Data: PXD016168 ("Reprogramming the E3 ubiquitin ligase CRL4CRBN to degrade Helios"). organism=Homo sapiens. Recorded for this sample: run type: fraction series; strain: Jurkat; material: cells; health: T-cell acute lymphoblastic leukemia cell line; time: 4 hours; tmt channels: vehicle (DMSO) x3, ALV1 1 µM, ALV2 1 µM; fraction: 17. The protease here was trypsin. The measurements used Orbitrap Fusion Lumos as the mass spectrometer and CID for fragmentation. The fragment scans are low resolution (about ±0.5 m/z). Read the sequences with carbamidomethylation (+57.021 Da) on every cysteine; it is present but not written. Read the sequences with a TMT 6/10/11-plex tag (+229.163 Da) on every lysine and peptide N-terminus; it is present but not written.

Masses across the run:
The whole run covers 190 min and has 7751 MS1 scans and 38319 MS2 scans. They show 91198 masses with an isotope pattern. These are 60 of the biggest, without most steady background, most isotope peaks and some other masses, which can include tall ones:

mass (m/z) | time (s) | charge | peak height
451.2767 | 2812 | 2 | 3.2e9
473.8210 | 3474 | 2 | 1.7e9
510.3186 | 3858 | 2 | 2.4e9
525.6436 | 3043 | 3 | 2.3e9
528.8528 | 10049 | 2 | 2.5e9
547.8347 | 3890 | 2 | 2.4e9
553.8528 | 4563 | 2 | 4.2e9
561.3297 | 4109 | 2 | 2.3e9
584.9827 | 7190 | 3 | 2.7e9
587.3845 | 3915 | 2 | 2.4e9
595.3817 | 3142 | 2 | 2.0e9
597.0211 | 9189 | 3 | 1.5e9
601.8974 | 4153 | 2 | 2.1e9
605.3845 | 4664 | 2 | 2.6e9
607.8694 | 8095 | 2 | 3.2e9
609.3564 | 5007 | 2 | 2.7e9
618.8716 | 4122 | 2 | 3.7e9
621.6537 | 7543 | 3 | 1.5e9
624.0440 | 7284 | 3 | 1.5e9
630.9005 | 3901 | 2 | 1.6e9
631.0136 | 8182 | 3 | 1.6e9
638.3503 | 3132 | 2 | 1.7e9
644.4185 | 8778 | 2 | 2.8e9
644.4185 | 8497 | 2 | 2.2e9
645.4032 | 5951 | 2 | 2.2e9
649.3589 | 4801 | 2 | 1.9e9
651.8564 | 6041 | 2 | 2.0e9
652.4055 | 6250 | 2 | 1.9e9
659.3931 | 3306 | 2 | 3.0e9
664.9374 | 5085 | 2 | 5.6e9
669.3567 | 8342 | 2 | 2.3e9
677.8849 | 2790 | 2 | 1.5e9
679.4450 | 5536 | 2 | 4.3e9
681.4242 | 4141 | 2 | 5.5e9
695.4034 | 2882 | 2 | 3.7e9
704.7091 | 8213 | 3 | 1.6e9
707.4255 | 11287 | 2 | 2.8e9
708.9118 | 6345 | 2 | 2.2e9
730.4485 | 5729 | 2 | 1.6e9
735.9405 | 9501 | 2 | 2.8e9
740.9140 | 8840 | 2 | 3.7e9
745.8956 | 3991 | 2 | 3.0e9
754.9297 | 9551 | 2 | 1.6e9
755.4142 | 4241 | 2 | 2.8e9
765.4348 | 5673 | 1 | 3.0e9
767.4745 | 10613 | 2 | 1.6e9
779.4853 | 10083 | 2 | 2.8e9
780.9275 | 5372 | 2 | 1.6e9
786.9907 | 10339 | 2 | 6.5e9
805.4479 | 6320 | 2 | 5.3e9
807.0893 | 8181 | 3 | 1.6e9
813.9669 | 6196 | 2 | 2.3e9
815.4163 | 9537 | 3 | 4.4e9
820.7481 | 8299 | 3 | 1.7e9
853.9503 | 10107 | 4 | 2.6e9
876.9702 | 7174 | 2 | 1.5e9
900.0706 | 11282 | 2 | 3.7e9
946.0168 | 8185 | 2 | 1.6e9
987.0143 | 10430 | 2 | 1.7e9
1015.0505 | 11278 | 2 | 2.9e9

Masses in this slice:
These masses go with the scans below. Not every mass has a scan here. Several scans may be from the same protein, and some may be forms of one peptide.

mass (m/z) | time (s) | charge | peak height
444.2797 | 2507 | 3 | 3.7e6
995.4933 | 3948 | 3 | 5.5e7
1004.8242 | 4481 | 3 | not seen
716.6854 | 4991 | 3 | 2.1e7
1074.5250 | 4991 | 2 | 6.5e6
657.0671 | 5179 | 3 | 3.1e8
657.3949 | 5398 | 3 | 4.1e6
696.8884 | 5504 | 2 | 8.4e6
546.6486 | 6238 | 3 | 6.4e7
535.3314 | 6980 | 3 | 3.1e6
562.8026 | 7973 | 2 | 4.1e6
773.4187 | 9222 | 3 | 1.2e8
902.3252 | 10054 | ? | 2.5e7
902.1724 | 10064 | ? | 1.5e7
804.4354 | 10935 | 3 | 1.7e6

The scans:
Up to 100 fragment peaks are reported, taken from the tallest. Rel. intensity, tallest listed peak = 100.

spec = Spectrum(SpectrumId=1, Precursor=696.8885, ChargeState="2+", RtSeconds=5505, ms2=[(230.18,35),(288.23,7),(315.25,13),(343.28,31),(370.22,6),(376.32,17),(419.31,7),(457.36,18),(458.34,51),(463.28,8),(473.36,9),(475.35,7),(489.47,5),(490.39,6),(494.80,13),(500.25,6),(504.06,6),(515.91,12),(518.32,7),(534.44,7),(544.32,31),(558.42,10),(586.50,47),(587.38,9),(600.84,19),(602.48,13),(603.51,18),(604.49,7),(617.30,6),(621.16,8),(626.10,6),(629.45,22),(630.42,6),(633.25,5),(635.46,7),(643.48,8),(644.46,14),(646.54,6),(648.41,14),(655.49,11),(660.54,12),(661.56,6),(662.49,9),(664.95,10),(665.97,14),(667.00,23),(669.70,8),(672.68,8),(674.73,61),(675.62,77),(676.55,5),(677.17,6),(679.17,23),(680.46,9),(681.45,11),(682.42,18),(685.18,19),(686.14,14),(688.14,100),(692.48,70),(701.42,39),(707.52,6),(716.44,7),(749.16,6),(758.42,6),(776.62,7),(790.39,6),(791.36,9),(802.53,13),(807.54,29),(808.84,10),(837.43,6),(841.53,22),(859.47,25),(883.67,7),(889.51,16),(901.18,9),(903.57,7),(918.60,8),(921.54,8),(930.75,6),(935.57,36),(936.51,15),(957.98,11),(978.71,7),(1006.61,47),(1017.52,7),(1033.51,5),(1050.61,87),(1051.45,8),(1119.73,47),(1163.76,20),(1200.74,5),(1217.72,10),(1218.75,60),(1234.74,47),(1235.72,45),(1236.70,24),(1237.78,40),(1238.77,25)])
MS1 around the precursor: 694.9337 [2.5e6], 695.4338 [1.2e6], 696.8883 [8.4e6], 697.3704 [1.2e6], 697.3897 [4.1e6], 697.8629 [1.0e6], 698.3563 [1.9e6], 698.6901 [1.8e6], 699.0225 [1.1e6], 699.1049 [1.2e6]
Interpretation: IN(deam)QDGTFLVR (0.85); else INQ(deam)DGTFLVR (0.15)
Peak identities for the first candidate:
315.25  a1
343.28  b1
370.22  y3-NH3
458.34  b2
534.44  y4
558.42  a3
586.50  b3
587.38  b3 isotope
635.46  y5
688.14  precursor-H2O++
692.48  y6
701.42  b4
758.42  b5
790.39  y7-NH3
807.54  y7
841.53  b6-H2O
859.47  b6
935.57  y8
936.51  y8 isotope
1006.61  b7
1033.51  y9-NH3
1050.61  y9
1051.45  y9 isotope
1119.73  b8
1200.74  b9-H2O
1218.75  b9

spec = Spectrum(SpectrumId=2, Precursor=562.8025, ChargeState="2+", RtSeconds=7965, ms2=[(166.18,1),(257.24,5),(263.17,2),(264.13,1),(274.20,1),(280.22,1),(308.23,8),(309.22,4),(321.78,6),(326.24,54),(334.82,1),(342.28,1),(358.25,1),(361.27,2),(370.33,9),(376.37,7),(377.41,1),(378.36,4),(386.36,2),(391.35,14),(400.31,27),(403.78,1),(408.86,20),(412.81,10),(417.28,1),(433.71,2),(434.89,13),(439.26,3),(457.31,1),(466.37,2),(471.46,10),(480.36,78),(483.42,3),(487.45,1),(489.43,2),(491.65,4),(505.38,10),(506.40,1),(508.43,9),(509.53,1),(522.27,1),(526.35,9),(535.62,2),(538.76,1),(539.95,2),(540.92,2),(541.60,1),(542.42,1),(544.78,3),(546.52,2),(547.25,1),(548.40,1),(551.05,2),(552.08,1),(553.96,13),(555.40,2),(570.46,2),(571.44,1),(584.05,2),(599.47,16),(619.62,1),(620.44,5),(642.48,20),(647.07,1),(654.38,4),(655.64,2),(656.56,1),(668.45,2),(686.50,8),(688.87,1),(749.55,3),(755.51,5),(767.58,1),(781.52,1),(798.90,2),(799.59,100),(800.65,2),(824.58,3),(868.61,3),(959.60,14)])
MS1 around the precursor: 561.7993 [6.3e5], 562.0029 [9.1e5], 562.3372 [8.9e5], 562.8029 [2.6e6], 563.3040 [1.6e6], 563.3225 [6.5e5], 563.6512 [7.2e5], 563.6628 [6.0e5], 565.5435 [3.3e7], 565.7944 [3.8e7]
Interpretation: QIQSLCF (0.99)
Peak identities:
308.23  y2-H2O
326.24  y2
439.26  y3
471.46  b2
526.35  y4
553.96  precursor-H2O++
599.47  b3
654.38  y5
668.45  b4-H2O
686.50  b4
749.55  y6-H2O
799.59  b5
800.65  b5 isotope
959.60  b6

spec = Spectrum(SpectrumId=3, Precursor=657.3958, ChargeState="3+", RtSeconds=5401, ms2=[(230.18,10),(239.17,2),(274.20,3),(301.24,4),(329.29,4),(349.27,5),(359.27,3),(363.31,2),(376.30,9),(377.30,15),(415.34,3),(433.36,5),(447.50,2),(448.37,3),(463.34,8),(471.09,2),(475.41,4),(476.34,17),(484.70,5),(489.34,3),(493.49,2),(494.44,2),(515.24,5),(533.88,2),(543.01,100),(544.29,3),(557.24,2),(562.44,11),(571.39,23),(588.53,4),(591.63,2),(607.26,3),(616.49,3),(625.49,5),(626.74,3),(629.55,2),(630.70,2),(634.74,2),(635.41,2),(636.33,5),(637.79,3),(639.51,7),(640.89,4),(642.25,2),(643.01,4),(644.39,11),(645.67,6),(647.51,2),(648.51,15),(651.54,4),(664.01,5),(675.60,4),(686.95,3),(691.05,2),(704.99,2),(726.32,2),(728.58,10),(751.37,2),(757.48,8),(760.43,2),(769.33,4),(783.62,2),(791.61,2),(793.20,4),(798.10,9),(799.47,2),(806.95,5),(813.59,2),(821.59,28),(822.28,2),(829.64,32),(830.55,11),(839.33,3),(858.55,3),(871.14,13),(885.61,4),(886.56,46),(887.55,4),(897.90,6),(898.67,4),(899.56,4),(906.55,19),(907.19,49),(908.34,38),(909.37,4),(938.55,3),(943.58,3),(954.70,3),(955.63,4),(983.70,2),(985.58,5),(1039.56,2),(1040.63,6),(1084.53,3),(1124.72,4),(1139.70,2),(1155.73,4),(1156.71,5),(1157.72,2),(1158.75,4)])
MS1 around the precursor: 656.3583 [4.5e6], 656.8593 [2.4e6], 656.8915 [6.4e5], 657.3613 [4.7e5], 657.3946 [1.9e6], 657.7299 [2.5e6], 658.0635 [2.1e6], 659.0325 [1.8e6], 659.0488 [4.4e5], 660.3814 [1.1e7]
Interpretation: VGQ(deam)EIEVRPGIVSK (0.98)
Peak identities:
301.24  a1
329.29  b1
359.27  y1-NH3
376.30  y1
463.34  y2
543.01  y8++
562.44  y3
571.39  b8++
644.39  b4
648.51  b10++
664.01  y10++
675.60  y4
728.58  y11++
757.48  b5
798.10  b13++
821.59  y13++
829.64  y6
830.55  y6 isotope
886.56  b6
887.55  b6 isotope
985.58  b7

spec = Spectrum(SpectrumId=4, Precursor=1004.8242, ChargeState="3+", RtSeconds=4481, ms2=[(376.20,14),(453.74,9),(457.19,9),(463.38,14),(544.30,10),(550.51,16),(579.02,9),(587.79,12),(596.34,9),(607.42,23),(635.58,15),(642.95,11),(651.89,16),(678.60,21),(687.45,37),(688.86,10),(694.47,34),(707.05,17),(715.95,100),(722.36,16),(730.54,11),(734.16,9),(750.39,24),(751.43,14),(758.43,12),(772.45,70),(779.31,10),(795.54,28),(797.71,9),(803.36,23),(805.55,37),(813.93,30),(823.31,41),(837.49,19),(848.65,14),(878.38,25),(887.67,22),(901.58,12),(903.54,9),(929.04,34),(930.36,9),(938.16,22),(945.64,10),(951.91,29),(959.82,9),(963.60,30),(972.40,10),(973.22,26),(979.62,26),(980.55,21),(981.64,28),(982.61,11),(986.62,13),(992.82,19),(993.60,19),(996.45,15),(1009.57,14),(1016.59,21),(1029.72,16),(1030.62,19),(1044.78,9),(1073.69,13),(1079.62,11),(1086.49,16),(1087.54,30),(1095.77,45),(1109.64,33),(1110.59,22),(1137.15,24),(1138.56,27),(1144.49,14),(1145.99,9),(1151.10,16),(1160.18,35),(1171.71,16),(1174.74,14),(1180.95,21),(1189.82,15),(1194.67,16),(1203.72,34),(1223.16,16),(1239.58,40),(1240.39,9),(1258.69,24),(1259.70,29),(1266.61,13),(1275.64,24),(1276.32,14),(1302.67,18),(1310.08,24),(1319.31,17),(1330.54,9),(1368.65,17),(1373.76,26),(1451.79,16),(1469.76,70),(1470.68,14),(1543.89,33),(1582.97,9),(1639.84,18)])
Interpretation: VEHNQSYSQAGITET(fo)EWTSGSSK (0.50); else VEHNQSYSQAGITETEWTS(fo)GSSK (0.25); else VEHNQSYSQAGITETEWT(fo)SGSSK (0.05); else something else (0.20)
Peak identities for the first candidate:
376.20  y1
463.38  y2
550.51  y3
607.42  y4
651.89  b9++
687.45  b10++
694.47  y5
707.05  b11-H2O++
715.95  b11++
772.45  b12++
795.54  y6
813.93  b13-H2O++
823.31  b13++
837.49  b5
887.67  b14++
963.60  y16++ or y7-H2O
981.64  y7
982.61  y7 isotope
1016.59  b16++
1087.54  b7
1109.64  b17++
1110.59  y8
1160.18  b18++
1174.74  b8
1194.67  b19-H2O++
1203.72  b19++
1223.16  b20-H2O++
1239.58  y9
1240.39  y9 isotope
1275.64  b21++
1302.67  b9
1319.31  b22++
1368.65  y10
1373.76  b10
1469.76  y11
1470.68  y11 isotope
1543.89  b12
1582.97  y12
1639.84  y13

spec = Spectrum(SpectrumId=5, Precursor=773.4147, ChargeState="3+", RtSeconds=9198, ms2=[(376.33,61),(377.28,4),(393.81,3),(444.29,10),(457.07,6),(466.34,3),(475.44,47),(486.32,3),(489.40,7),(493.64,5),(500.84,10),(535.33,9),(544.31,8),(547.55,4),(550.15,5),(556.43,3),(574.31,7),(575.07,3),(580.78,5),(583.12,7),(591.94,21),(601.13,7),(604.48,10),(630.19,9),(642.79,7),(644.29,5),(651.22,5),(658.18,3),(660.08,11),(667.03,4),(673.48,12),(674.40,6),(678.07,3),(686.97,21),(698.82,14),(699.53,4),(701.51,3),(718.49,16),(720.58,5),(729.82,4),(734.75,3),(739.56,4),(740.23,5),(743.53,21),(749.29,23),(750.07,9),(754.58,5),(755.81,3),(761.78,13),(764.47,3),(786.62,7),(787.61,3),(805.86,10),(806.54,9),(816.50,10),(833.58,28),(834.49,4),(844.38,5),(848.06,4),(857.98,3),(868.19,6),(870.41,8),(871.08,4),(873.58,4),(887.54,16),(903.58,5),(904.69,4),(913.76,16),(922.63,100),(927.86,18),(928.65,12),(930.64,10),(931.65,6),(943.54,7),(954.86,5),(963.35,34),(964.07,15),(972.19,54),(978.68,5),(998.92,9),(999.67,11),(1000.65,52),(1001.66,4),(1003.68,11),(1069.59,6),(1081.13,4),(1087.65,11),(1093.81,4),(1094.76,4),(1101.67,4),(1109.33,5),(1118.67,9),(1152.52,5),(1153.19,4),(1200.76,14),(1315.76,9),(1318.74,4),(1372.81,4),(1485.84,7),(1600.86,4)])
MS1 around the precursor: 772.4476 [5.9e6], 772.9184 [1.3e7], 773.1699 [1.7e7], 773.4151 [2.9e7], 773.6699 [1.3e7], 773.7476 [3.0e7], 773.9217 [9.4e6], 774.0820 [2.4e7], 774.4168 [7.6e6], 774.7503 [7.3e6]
Interpretation: NSDNNLLSLDGLDNEVK (0.99)
Peak identities:
376.33  y1
377.28  y1 isotope
444.29  b6++
475.44  y2
500.84  b7++
535.33  b8-H2O++
591.94  b9-H2O++
604.48  y3
660.08  y10++
686.97  b11++
701.51  y4-NH3
718.49  y4
743.53  b12++
816.50  y5-NH3
833.58  y5
834.49  y5 isotope
857.98  b14++
870.41  b6-NH3
887.54  b6
913.76  b15-H2O++
922.63  b15++
963.35  b16-H2O++
972.19  b16++
1000.65  b7
1001.66  b7 isotope
1003.68  y7
1069.59  b8-H2O
1087.65  b8
1101.67  y8-NH3
1118.67  y8
1200.76  b9
1315.76  b10
1318.74  y10
1372.81  b11
1485.84  b12
1600.86  b13

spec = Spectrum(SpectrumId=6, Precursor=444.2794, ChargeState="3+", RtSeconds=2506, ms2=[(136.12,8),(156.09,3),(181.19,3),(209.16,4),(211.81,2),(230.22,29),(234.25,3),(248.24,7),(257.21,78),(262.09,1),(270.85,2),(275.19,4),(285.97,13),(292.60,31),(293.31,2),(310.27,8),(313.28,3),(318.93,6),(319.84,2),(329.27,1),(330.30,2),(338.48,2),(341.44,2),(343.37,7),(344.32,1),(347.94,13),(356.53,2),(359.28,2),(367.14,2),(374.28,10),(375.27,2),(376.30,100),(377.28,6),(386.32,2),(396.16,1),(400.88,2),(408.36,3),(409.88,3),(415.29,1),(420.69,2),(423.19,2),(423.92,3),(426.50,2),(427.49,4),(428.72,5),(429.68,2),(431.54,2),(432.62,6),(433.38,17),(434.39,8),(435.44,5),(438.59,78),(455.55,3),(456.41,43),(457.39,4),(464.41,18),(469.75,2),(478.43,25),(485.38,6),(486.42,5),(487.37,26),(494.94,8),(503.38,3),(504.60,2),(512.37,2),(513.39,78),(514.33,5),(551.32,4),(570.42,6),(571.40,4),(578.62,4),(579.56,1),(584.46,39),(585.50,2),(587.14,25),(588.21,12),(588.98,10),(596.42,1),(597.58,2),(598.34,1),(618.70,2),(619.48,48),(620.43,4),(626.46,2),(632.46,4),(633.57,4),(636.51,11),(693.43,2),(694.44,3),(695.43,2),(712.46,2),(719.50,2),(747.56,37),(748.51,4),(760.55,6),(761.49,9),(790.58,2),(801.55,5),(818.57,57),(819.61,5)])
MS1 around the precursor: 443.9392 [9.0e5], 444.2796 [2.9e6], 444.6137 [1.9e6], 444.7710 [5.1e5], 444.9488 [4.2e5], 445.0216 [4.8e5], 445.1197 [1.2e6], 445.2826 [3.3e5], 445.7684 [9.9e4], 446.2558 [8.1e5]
Interpretation: IIYQAHK (0.99)
Peak identities:
136.12  imm Y
257.21  y2++
292.60  y5+++
343.37  b1
374.28  b4++
376.30  y1
377.28  y1 isotope
456.41  b2
457.39  b2 isotope
478.43  b6++
494.94  y6++
513.39  y2
514.33  y2 isotope
584.46  y3
585.50  y3 isotope
619.48  b3
620.43  b3 isotope
712.46  y4
747.56  b4
748.51  b4 isotope
818.57  b5
819.61  b5 isotope

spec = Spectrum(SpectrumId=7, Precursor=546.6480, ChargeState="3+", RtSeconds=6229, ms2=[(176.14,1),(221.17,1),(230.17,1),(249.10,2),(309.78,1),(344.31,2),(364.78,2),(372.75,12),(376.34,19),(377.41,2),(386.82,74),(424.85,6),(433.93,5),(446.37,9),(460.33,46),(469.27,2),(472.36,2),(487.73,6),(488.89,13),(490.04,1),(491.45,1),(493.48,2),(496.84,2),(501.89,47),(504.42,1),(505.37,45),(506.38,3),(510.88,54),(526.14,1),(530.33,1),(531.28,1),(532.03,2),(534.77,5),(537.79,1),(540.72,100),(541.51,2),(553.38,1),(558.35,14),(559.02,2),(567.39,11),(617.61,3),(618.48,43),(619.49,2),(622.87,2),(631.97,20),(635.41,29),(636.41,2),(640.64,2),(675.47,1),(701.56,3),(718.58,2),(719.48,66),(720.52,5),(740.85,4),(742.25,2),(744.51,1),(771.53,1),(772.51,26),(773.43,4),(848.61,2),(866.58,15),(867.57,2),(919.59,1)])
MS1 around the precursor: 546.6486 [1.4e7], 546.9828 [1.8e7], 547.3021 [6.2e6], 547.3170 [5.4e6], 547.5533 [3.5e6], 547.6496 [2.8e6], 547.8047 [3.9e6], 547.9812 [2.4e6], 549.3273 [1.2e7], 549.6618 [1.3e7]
Interpretation: EIYHFTLEK (0.99)
Peak identities:
376.34  y1
377.41  y1 isotope
386.82  b4++
424.85  y5-H2O++
433.93  y5++
460.33  b5++
472.36  b2
501.89  b6-H2O++ or y6++
505.37  y2
506.38  y2 isotope
510.88  b6++
540.72  precursor-H2O+++
558.35  b7-H2O++
567.39  b7++
618.48  y3
619.49  y3 isotope
631.97  b8++
635.41  b3
636.41  b3 isotope
701.56  y4-H2O
719.48  y4
720.52  y4 isotope
772.51  b4
773.43  b4 isotope
866.58  y5
867.57  y5 isotope

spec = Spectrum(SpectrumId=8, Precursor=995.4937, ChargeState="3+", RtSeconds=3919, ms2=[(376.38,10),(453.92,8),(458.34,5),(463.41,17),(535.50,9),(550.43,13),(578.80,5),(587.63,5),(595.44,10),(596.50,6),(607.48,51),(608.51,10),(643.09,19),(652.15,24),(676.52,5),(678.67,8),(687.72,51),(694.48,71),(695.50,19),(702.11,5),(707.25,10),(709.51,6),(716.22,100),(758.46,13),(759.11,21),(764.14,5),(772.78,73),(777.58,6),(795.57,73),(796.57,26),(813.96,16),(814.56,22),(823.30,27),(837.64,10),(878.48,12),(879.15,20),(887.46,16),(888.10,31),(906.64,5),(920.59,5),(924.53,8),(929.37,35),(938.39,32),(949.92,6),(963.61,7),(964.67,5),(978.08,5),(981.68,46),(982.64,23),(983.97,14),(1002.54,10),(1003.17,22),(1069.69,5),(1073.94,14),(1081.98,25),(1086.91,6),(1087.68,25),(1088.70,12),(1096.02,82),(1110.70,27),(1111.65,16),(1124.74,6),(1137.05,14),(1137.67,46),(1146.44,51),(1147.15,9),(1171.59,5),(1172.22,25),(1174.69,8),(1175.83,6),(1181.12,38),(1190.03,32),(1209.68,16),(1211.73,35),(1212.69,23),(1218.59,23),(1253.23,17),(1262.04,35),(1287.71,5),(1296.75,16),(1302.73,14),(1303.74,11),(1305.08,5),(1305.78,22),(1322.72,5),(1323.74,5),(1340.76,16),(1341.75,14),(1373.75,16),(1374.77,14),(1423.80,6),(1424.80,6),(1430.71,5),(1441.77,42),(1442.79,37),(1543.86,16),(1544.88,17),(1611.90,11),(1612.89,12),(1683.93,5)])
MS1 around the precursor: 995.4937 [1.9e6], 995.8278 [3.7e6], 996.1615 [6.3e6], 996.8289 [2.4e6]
Interpretation: VEHNQSYSQAGITETEWTSGSSK (0.99)
Peak identities:
376.38  y1
458.34  b2
463.41  y2
550.43  y3
595.44  b3
607.48  y4
608.51  y4 isotope
652.15  b9++
676.52  y5-H2O
687.72  b10++
694.48  y5
695.50  y5 isotope
709.51  b4
716.22  b11++
772.78  b12++
777.58  y6-H2O
795.57  y6
796.57  y6 isotope
823.30  b13++
837.64  b5
887.46  b14++
924.53  b6
938.39  b15++
963.61  y7-H2O
981.68  y7
982.64  y7 isotope
1002.54  b16++
1069.69  b7-H2O
1087.68  b7
1088.70  b7 isotope
1110.70  y8
1111.65  y8 isotope
1146.44  b18++
1174.69  b8
1175.83  b8 isotope
1190.03  b19++
1211.73  y9
1212.69  y9 isotope
1262.04  b21++
1302.73  b9
1303.74  b9 isotope
1305.08  b22++
1322.72  y10-H2O
1340.76  y10
1341.75  y10 isotope
1373.75  b10
1374.77  b10 isotope
1423.80  y11-H2O
1430.71  b11
1441.77  y11
1442.79  y11 isotope
1543.86  b12
1544.88  b12 isotope
1611.90  y13
1612.89  y13 isotope

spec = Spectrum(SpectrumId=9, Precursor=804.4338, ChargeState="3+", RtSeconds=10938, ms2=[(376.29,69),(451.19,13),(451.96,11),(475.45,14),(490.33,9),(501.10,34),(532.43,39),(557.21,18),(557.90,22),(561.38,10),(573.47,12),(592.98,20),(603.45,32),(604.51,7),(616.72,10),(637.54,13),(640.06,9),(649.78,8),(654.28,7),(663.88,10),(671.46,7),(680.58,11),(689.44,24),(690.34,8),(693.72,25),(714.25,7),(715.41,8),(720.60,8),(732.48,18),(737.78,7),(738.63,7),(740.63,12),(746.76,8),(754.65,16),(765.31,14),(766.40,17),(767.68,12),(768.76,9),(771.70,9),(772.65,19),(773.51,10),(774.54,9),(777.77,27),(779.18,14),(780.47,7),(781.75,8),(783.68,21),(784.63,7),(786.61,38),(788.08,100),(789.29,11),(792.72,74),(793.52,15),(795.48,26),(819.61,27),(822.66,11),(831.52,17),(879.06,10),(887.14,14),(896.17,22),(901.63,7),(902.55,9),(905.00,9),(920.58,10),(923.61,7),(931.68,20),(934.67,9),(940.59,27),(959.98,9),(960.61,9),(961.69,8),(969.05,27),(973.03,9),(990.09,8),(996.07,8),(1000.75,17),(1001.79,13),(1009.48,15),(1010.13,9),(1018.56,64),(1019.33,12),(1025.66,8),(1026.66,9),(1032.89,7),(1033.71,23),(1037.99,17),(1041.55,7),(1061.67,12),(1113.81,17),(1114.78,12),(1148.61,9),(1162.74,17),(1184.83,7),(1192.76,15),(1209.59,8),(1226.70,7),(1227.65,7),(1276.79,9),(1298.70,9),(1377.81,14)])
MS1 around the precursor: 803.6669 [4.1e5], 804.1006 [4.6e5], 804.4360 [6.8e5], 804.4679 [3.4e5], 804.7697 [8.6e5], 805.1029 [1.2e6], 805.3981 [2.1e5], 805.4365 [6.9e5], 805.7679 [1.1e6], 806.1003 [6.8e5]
Interpretation: MLVFVDVENTNTSEAGVK (0.99)
Peak identities:
376.29  y1
475.45  y2
532.43  y3
573.47  b3
603.45  y4
604.51  y4 isotope
689.44  b10++
715.41  y5-NH3
732.48  y5
788.08  b12-H2O++ or y13-H2O++
819.61  y6 or b5
896.17  b14-H2O++
902.55  y7-H2O
905.00  b14++
920.58  y7
931.68  b15-H2O++
934.67  b6
940.59  b15++
969.05  b16++
1018.56  b17++
1033.71  b7
1162.74  b8
1276.79  b9
1377.81  b10

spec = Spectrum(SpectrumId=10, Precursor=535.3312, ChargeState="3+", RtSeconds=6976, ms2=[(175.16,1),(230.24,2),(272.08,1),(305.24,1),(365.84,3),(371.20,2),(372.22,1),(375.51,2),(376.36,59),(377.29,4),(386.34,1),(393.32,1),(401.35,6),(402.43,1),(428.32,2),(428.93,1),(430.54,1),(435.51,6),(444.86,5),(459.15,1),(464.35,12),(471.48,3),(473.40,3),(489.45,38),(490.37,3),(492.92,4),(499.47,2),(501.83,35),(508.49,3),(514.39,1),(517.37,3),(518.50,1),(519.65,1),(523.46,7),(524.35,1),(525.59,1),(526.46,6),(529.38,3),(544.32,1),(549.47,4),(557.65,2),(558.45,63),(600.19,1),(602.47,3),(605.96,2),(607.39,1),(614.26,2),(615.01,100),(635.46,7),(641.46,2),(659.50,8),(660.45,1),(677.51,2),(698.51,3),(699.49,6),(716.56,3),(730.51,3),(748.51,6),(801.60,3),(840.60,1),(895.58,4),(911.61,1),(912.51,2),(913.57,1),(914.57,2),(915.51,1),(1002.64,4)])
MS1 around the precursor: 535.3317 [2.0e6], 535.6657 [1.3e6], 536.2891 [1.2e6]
Interpretation: CVLLSAELLK (0.45); else something else (0.55)
Peak identities:
376.36  y1
377.29  y1 isotope
489.45  y2
490.37  y2 isotope
501.83  b7++ or y7++
558.45  y8++ or b8++
615.01  b9++

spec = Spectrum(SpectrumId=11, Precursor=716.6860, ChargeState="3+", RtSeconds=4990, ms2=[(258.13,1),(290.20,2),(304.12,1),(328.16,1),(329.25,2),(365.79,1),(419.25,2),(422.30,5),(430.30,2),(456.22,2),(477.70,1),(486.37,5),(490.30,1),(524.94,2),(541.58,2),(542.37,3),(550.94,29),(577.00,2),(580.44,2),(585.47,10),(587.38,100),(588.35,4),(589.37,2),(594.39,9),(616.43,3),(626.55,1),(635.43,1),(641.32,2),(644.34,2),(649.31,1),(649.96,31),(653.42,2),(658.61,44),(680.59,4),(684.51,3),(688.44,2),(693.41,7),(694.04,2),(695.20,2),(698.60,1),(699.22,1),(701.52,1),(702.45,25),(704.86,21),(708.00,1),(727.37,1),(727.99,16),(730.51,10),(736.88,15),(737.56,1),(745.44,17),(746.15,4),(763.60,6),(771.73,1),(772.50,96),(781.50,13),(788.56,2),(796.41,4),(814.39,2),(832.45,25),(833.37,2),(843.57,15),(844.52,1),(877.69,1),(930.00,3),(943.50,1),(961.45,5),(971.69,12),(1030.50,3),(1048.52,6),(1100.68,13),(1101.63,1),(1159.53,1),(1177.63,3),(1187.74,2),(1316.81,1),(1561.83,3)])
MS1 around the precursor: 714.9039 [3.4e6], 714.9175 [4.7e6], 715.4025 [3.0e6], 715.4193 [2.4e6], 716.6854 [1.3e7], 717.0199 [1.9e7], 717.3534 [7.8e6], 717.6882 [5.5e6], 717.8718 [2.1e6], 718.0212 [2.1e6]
Interpretation: VTWNLQESESSAPAEDR (0.99)
Peak identities:
290.20  y2
419.25  y3
422.30  b5++
486.37  b6++
550.94  b7++
580.44  y11-H2O++
585.47  b8-H2O++
587.38  y5
594.39  b8++
616.43  b3
641.32  y6-NH3
649.96  b9-H2O++
653.42  y12++
658.61  b9++ or y6
693.41  b10-H2O++
702.45  b10++ or a4
730.51  b4
736.88  b11-H2O++
745.44  y7
746.15  b11++
772.50  b12-H2O++
781.50  b12++
832.45  y8
833.37  y8 isotope
843.57  b5
844.52  b5 isotope
930.00  b15++
961.45  y9
971.69  b6
1030.50  y10-H2O
1048.52  y10
1100.68  b7
1101.63  b7 isotope
1177.63  y11
1187.74  b8
1561.83  b12

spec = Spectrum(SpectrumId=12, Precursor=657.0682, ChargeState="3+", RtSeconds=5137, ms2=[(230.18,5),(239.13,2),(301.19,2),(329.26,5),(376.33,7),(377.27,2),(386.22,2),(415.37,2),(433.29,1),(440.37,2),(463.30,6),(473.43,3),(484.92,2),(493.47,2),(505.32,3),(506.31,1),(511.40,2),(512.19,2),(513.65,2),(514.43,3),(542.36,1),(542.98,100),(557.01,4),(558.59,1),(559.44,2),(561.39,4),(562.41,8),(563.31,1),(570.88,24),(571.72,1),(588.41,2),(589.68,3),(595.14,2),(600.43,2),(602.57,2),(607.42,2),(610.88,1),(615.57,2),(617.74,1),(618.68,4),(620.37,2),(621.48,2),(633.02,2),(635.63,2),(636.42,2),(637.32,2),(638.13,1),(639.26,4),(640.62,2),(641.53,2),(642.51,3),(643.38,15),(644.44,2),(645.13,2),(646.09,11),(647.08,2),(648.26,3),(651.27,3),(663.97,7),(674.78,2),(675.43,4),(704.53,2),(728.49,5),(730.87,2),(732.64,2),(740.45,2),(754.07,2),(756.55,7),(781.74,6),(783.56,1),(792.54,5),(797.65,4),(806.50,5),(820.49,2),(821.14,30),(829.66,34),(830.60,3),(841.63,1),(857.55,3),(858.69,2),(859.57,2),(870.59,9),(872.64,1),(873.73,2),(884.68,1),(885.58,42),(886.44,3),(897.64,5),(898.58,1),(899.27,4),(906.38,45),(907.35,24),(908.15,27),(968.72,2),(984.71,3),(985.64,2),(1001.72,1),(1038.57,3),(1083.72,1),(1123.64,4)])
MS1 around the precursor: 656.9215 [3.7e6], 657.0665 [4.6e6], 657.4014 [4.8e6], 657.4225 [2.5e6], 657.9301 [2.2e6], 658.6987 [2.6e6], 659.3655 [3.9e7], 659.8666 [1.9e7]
Relative to scan 3, this peptide measures about 0.98 Da lighter. Shared peaks include scan 3's y1, y2, y3, y4, y6, y8++, y10++ and y13++.
Interpretation: VGQEIEVRPGIVSK (0.99)
Peak identities:
329.26  b1
376.33  y1
377.27  y1 isotope
415.37  y6++
463.30  y2
514.43  b3
542.98  y8++
562.41  y3
563.31  y3 isotope
570.88  b8++
643.38  b4
644.44  b4 isotope
663.97  y10++
675.43  y4
704.53  b11++
732.64  y5
754.07  b12++
756.55  b5
792.54  y12++
797.65  b13++
821.14  y13++
829.66  y6
830.60  y6 isotope
857.55  a6
885.58  b6
886.44  b6 isotope
984.71  b7
1123.64  b8-NH3

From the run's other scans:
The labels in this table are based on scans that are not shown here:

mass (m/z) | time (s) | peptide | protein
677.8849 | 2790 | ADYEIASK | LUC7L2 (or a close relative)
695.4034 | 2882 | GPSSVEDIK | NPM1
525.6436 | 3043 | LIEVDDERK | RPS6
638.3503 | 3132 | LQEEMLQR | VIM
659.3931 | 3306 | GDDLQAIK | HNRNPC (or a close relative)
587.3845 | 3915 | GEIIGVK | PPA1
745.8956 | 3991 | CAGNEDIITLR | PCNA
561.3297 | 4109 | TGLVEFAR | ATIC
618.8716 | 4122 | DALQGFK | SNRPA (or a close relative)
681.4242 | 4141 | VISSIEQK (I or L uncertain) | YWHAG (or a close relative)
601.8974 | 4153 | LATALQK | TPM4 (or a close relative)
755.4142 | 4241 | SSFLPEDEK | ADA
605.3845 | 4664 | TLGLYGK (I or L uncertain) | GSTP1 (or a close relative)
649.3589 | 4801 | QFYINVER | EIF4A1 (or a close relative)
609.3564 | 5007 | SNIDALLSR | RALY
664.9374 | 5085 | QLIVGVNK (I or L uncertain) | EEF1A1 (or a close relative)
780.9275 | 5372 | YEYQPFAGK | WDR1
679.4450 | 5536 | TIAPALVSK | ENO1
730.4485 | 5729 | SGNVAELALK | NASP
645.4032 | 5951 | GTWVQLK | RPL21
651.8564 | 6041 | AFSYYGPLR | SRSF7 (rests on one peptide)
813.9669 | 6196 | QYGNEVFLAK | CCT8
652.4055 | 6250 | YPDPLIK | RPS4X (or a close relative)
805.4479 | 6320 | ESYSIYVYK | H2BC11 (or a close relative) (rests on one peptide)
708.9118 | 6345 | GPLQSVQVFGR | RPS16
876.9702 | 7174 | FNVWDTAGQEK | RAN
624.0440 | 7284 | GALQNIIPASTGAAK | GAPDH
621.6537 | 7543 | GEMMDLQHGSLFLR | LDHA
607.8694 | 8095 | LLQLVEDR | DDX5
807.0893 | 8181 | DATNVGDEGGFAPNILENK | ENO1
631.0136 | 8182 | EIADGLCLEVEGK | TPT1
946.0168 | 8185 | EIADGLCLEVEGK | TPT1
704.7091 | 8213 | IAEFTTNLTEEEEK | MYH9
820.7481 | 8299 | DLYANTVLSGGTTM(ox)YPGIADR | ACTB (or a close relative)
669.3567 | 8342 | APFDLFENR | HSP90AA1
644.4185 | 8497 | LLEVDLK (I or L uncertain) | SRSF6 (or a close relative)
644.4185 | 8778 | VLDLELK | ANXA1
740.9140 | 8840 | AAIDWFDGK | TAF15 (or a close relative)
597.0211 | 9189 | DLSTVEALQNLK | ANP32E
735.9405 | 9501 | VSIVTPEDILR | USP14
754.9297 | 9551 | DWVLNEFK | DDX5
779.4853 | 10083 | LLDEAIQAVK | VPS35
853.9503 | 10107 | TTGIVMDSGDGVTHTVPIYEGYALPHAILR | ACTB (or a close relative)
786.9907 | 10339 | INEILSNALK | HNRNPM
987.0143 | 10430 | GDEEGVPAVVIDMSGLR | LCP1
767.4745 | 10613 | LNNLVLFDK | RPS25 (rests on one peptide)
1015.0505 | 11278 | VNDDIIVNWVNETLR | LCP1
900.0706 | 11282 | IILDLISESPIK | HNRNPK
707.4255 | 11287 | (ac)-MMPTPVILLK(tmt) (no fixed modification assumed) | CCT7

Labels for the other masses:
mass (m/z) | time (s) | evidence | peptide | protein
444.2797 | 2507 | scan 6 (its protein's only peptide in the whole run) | IIYQAHK | MYB (rests on one peptide)
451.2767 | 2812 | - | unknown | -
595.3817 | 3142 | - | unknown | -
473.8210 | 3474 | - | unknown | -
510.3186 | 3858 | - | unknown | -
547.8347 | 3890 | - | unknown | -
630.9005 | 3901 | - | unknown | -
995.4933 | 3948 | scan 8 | VEHNQSYSQAGITETEWTSGSSK | TMPO
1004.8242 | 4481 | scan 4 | VEHNQSYSQAGITET(fo)EWTSGSSK (site uncertain) | TMPO
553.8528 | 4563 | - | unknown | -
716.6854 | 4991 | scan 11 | VTWNLQESESSAPAEDR | PHRF1
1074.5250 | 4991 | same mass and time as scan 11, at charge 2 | VTWNLQESESSAPAEDR | PHRF1
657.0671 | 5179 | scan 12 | VGQEIEVRPGIVSK | EIF2S3
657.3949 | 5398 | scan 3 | VGQ(deam)EIEVRPGIVSK | EIF2S3
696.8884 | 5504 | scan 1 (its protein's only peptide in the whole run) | IN(deam)QDGTFLVR (site uncertain) | LCP2 (rests on one peptide)
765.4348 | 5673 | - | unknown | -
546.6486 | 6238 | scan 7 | EIYHFTLEK | COPS4
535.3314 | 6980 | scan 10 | CVLLSAELLK (only a guess) | TRAPPC8, if the peptide is right
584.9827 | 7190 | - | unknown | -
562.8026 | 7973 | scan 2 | QIQSLCF | COPS4
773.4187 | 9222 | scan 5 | NSDNNLLSLDGLDNEVK | TRAPPC8
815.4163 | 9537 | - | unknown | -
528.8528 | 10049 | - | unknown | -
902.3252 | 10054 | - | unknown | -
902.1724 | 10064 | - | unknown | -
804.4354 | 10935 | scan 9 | MLVFVDVENTNTSEAGVK | TRAPPC8

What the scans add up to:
- Scans 2 and 7: 2 peptides of COP9 signalosome complex subunit 4 (COPS4, Q9BT78). These scans cover residues 83-91 and 373-379 of its 406 residues.
- Scans 5 and 9: 2 peptides of Trafficking protein particle complex subunit 8 (TRAPPC8, Q9Y2L5). These scans cover residues 272-288 and 1101-1118 of its 1435 residues. Scan 10 may belong here too.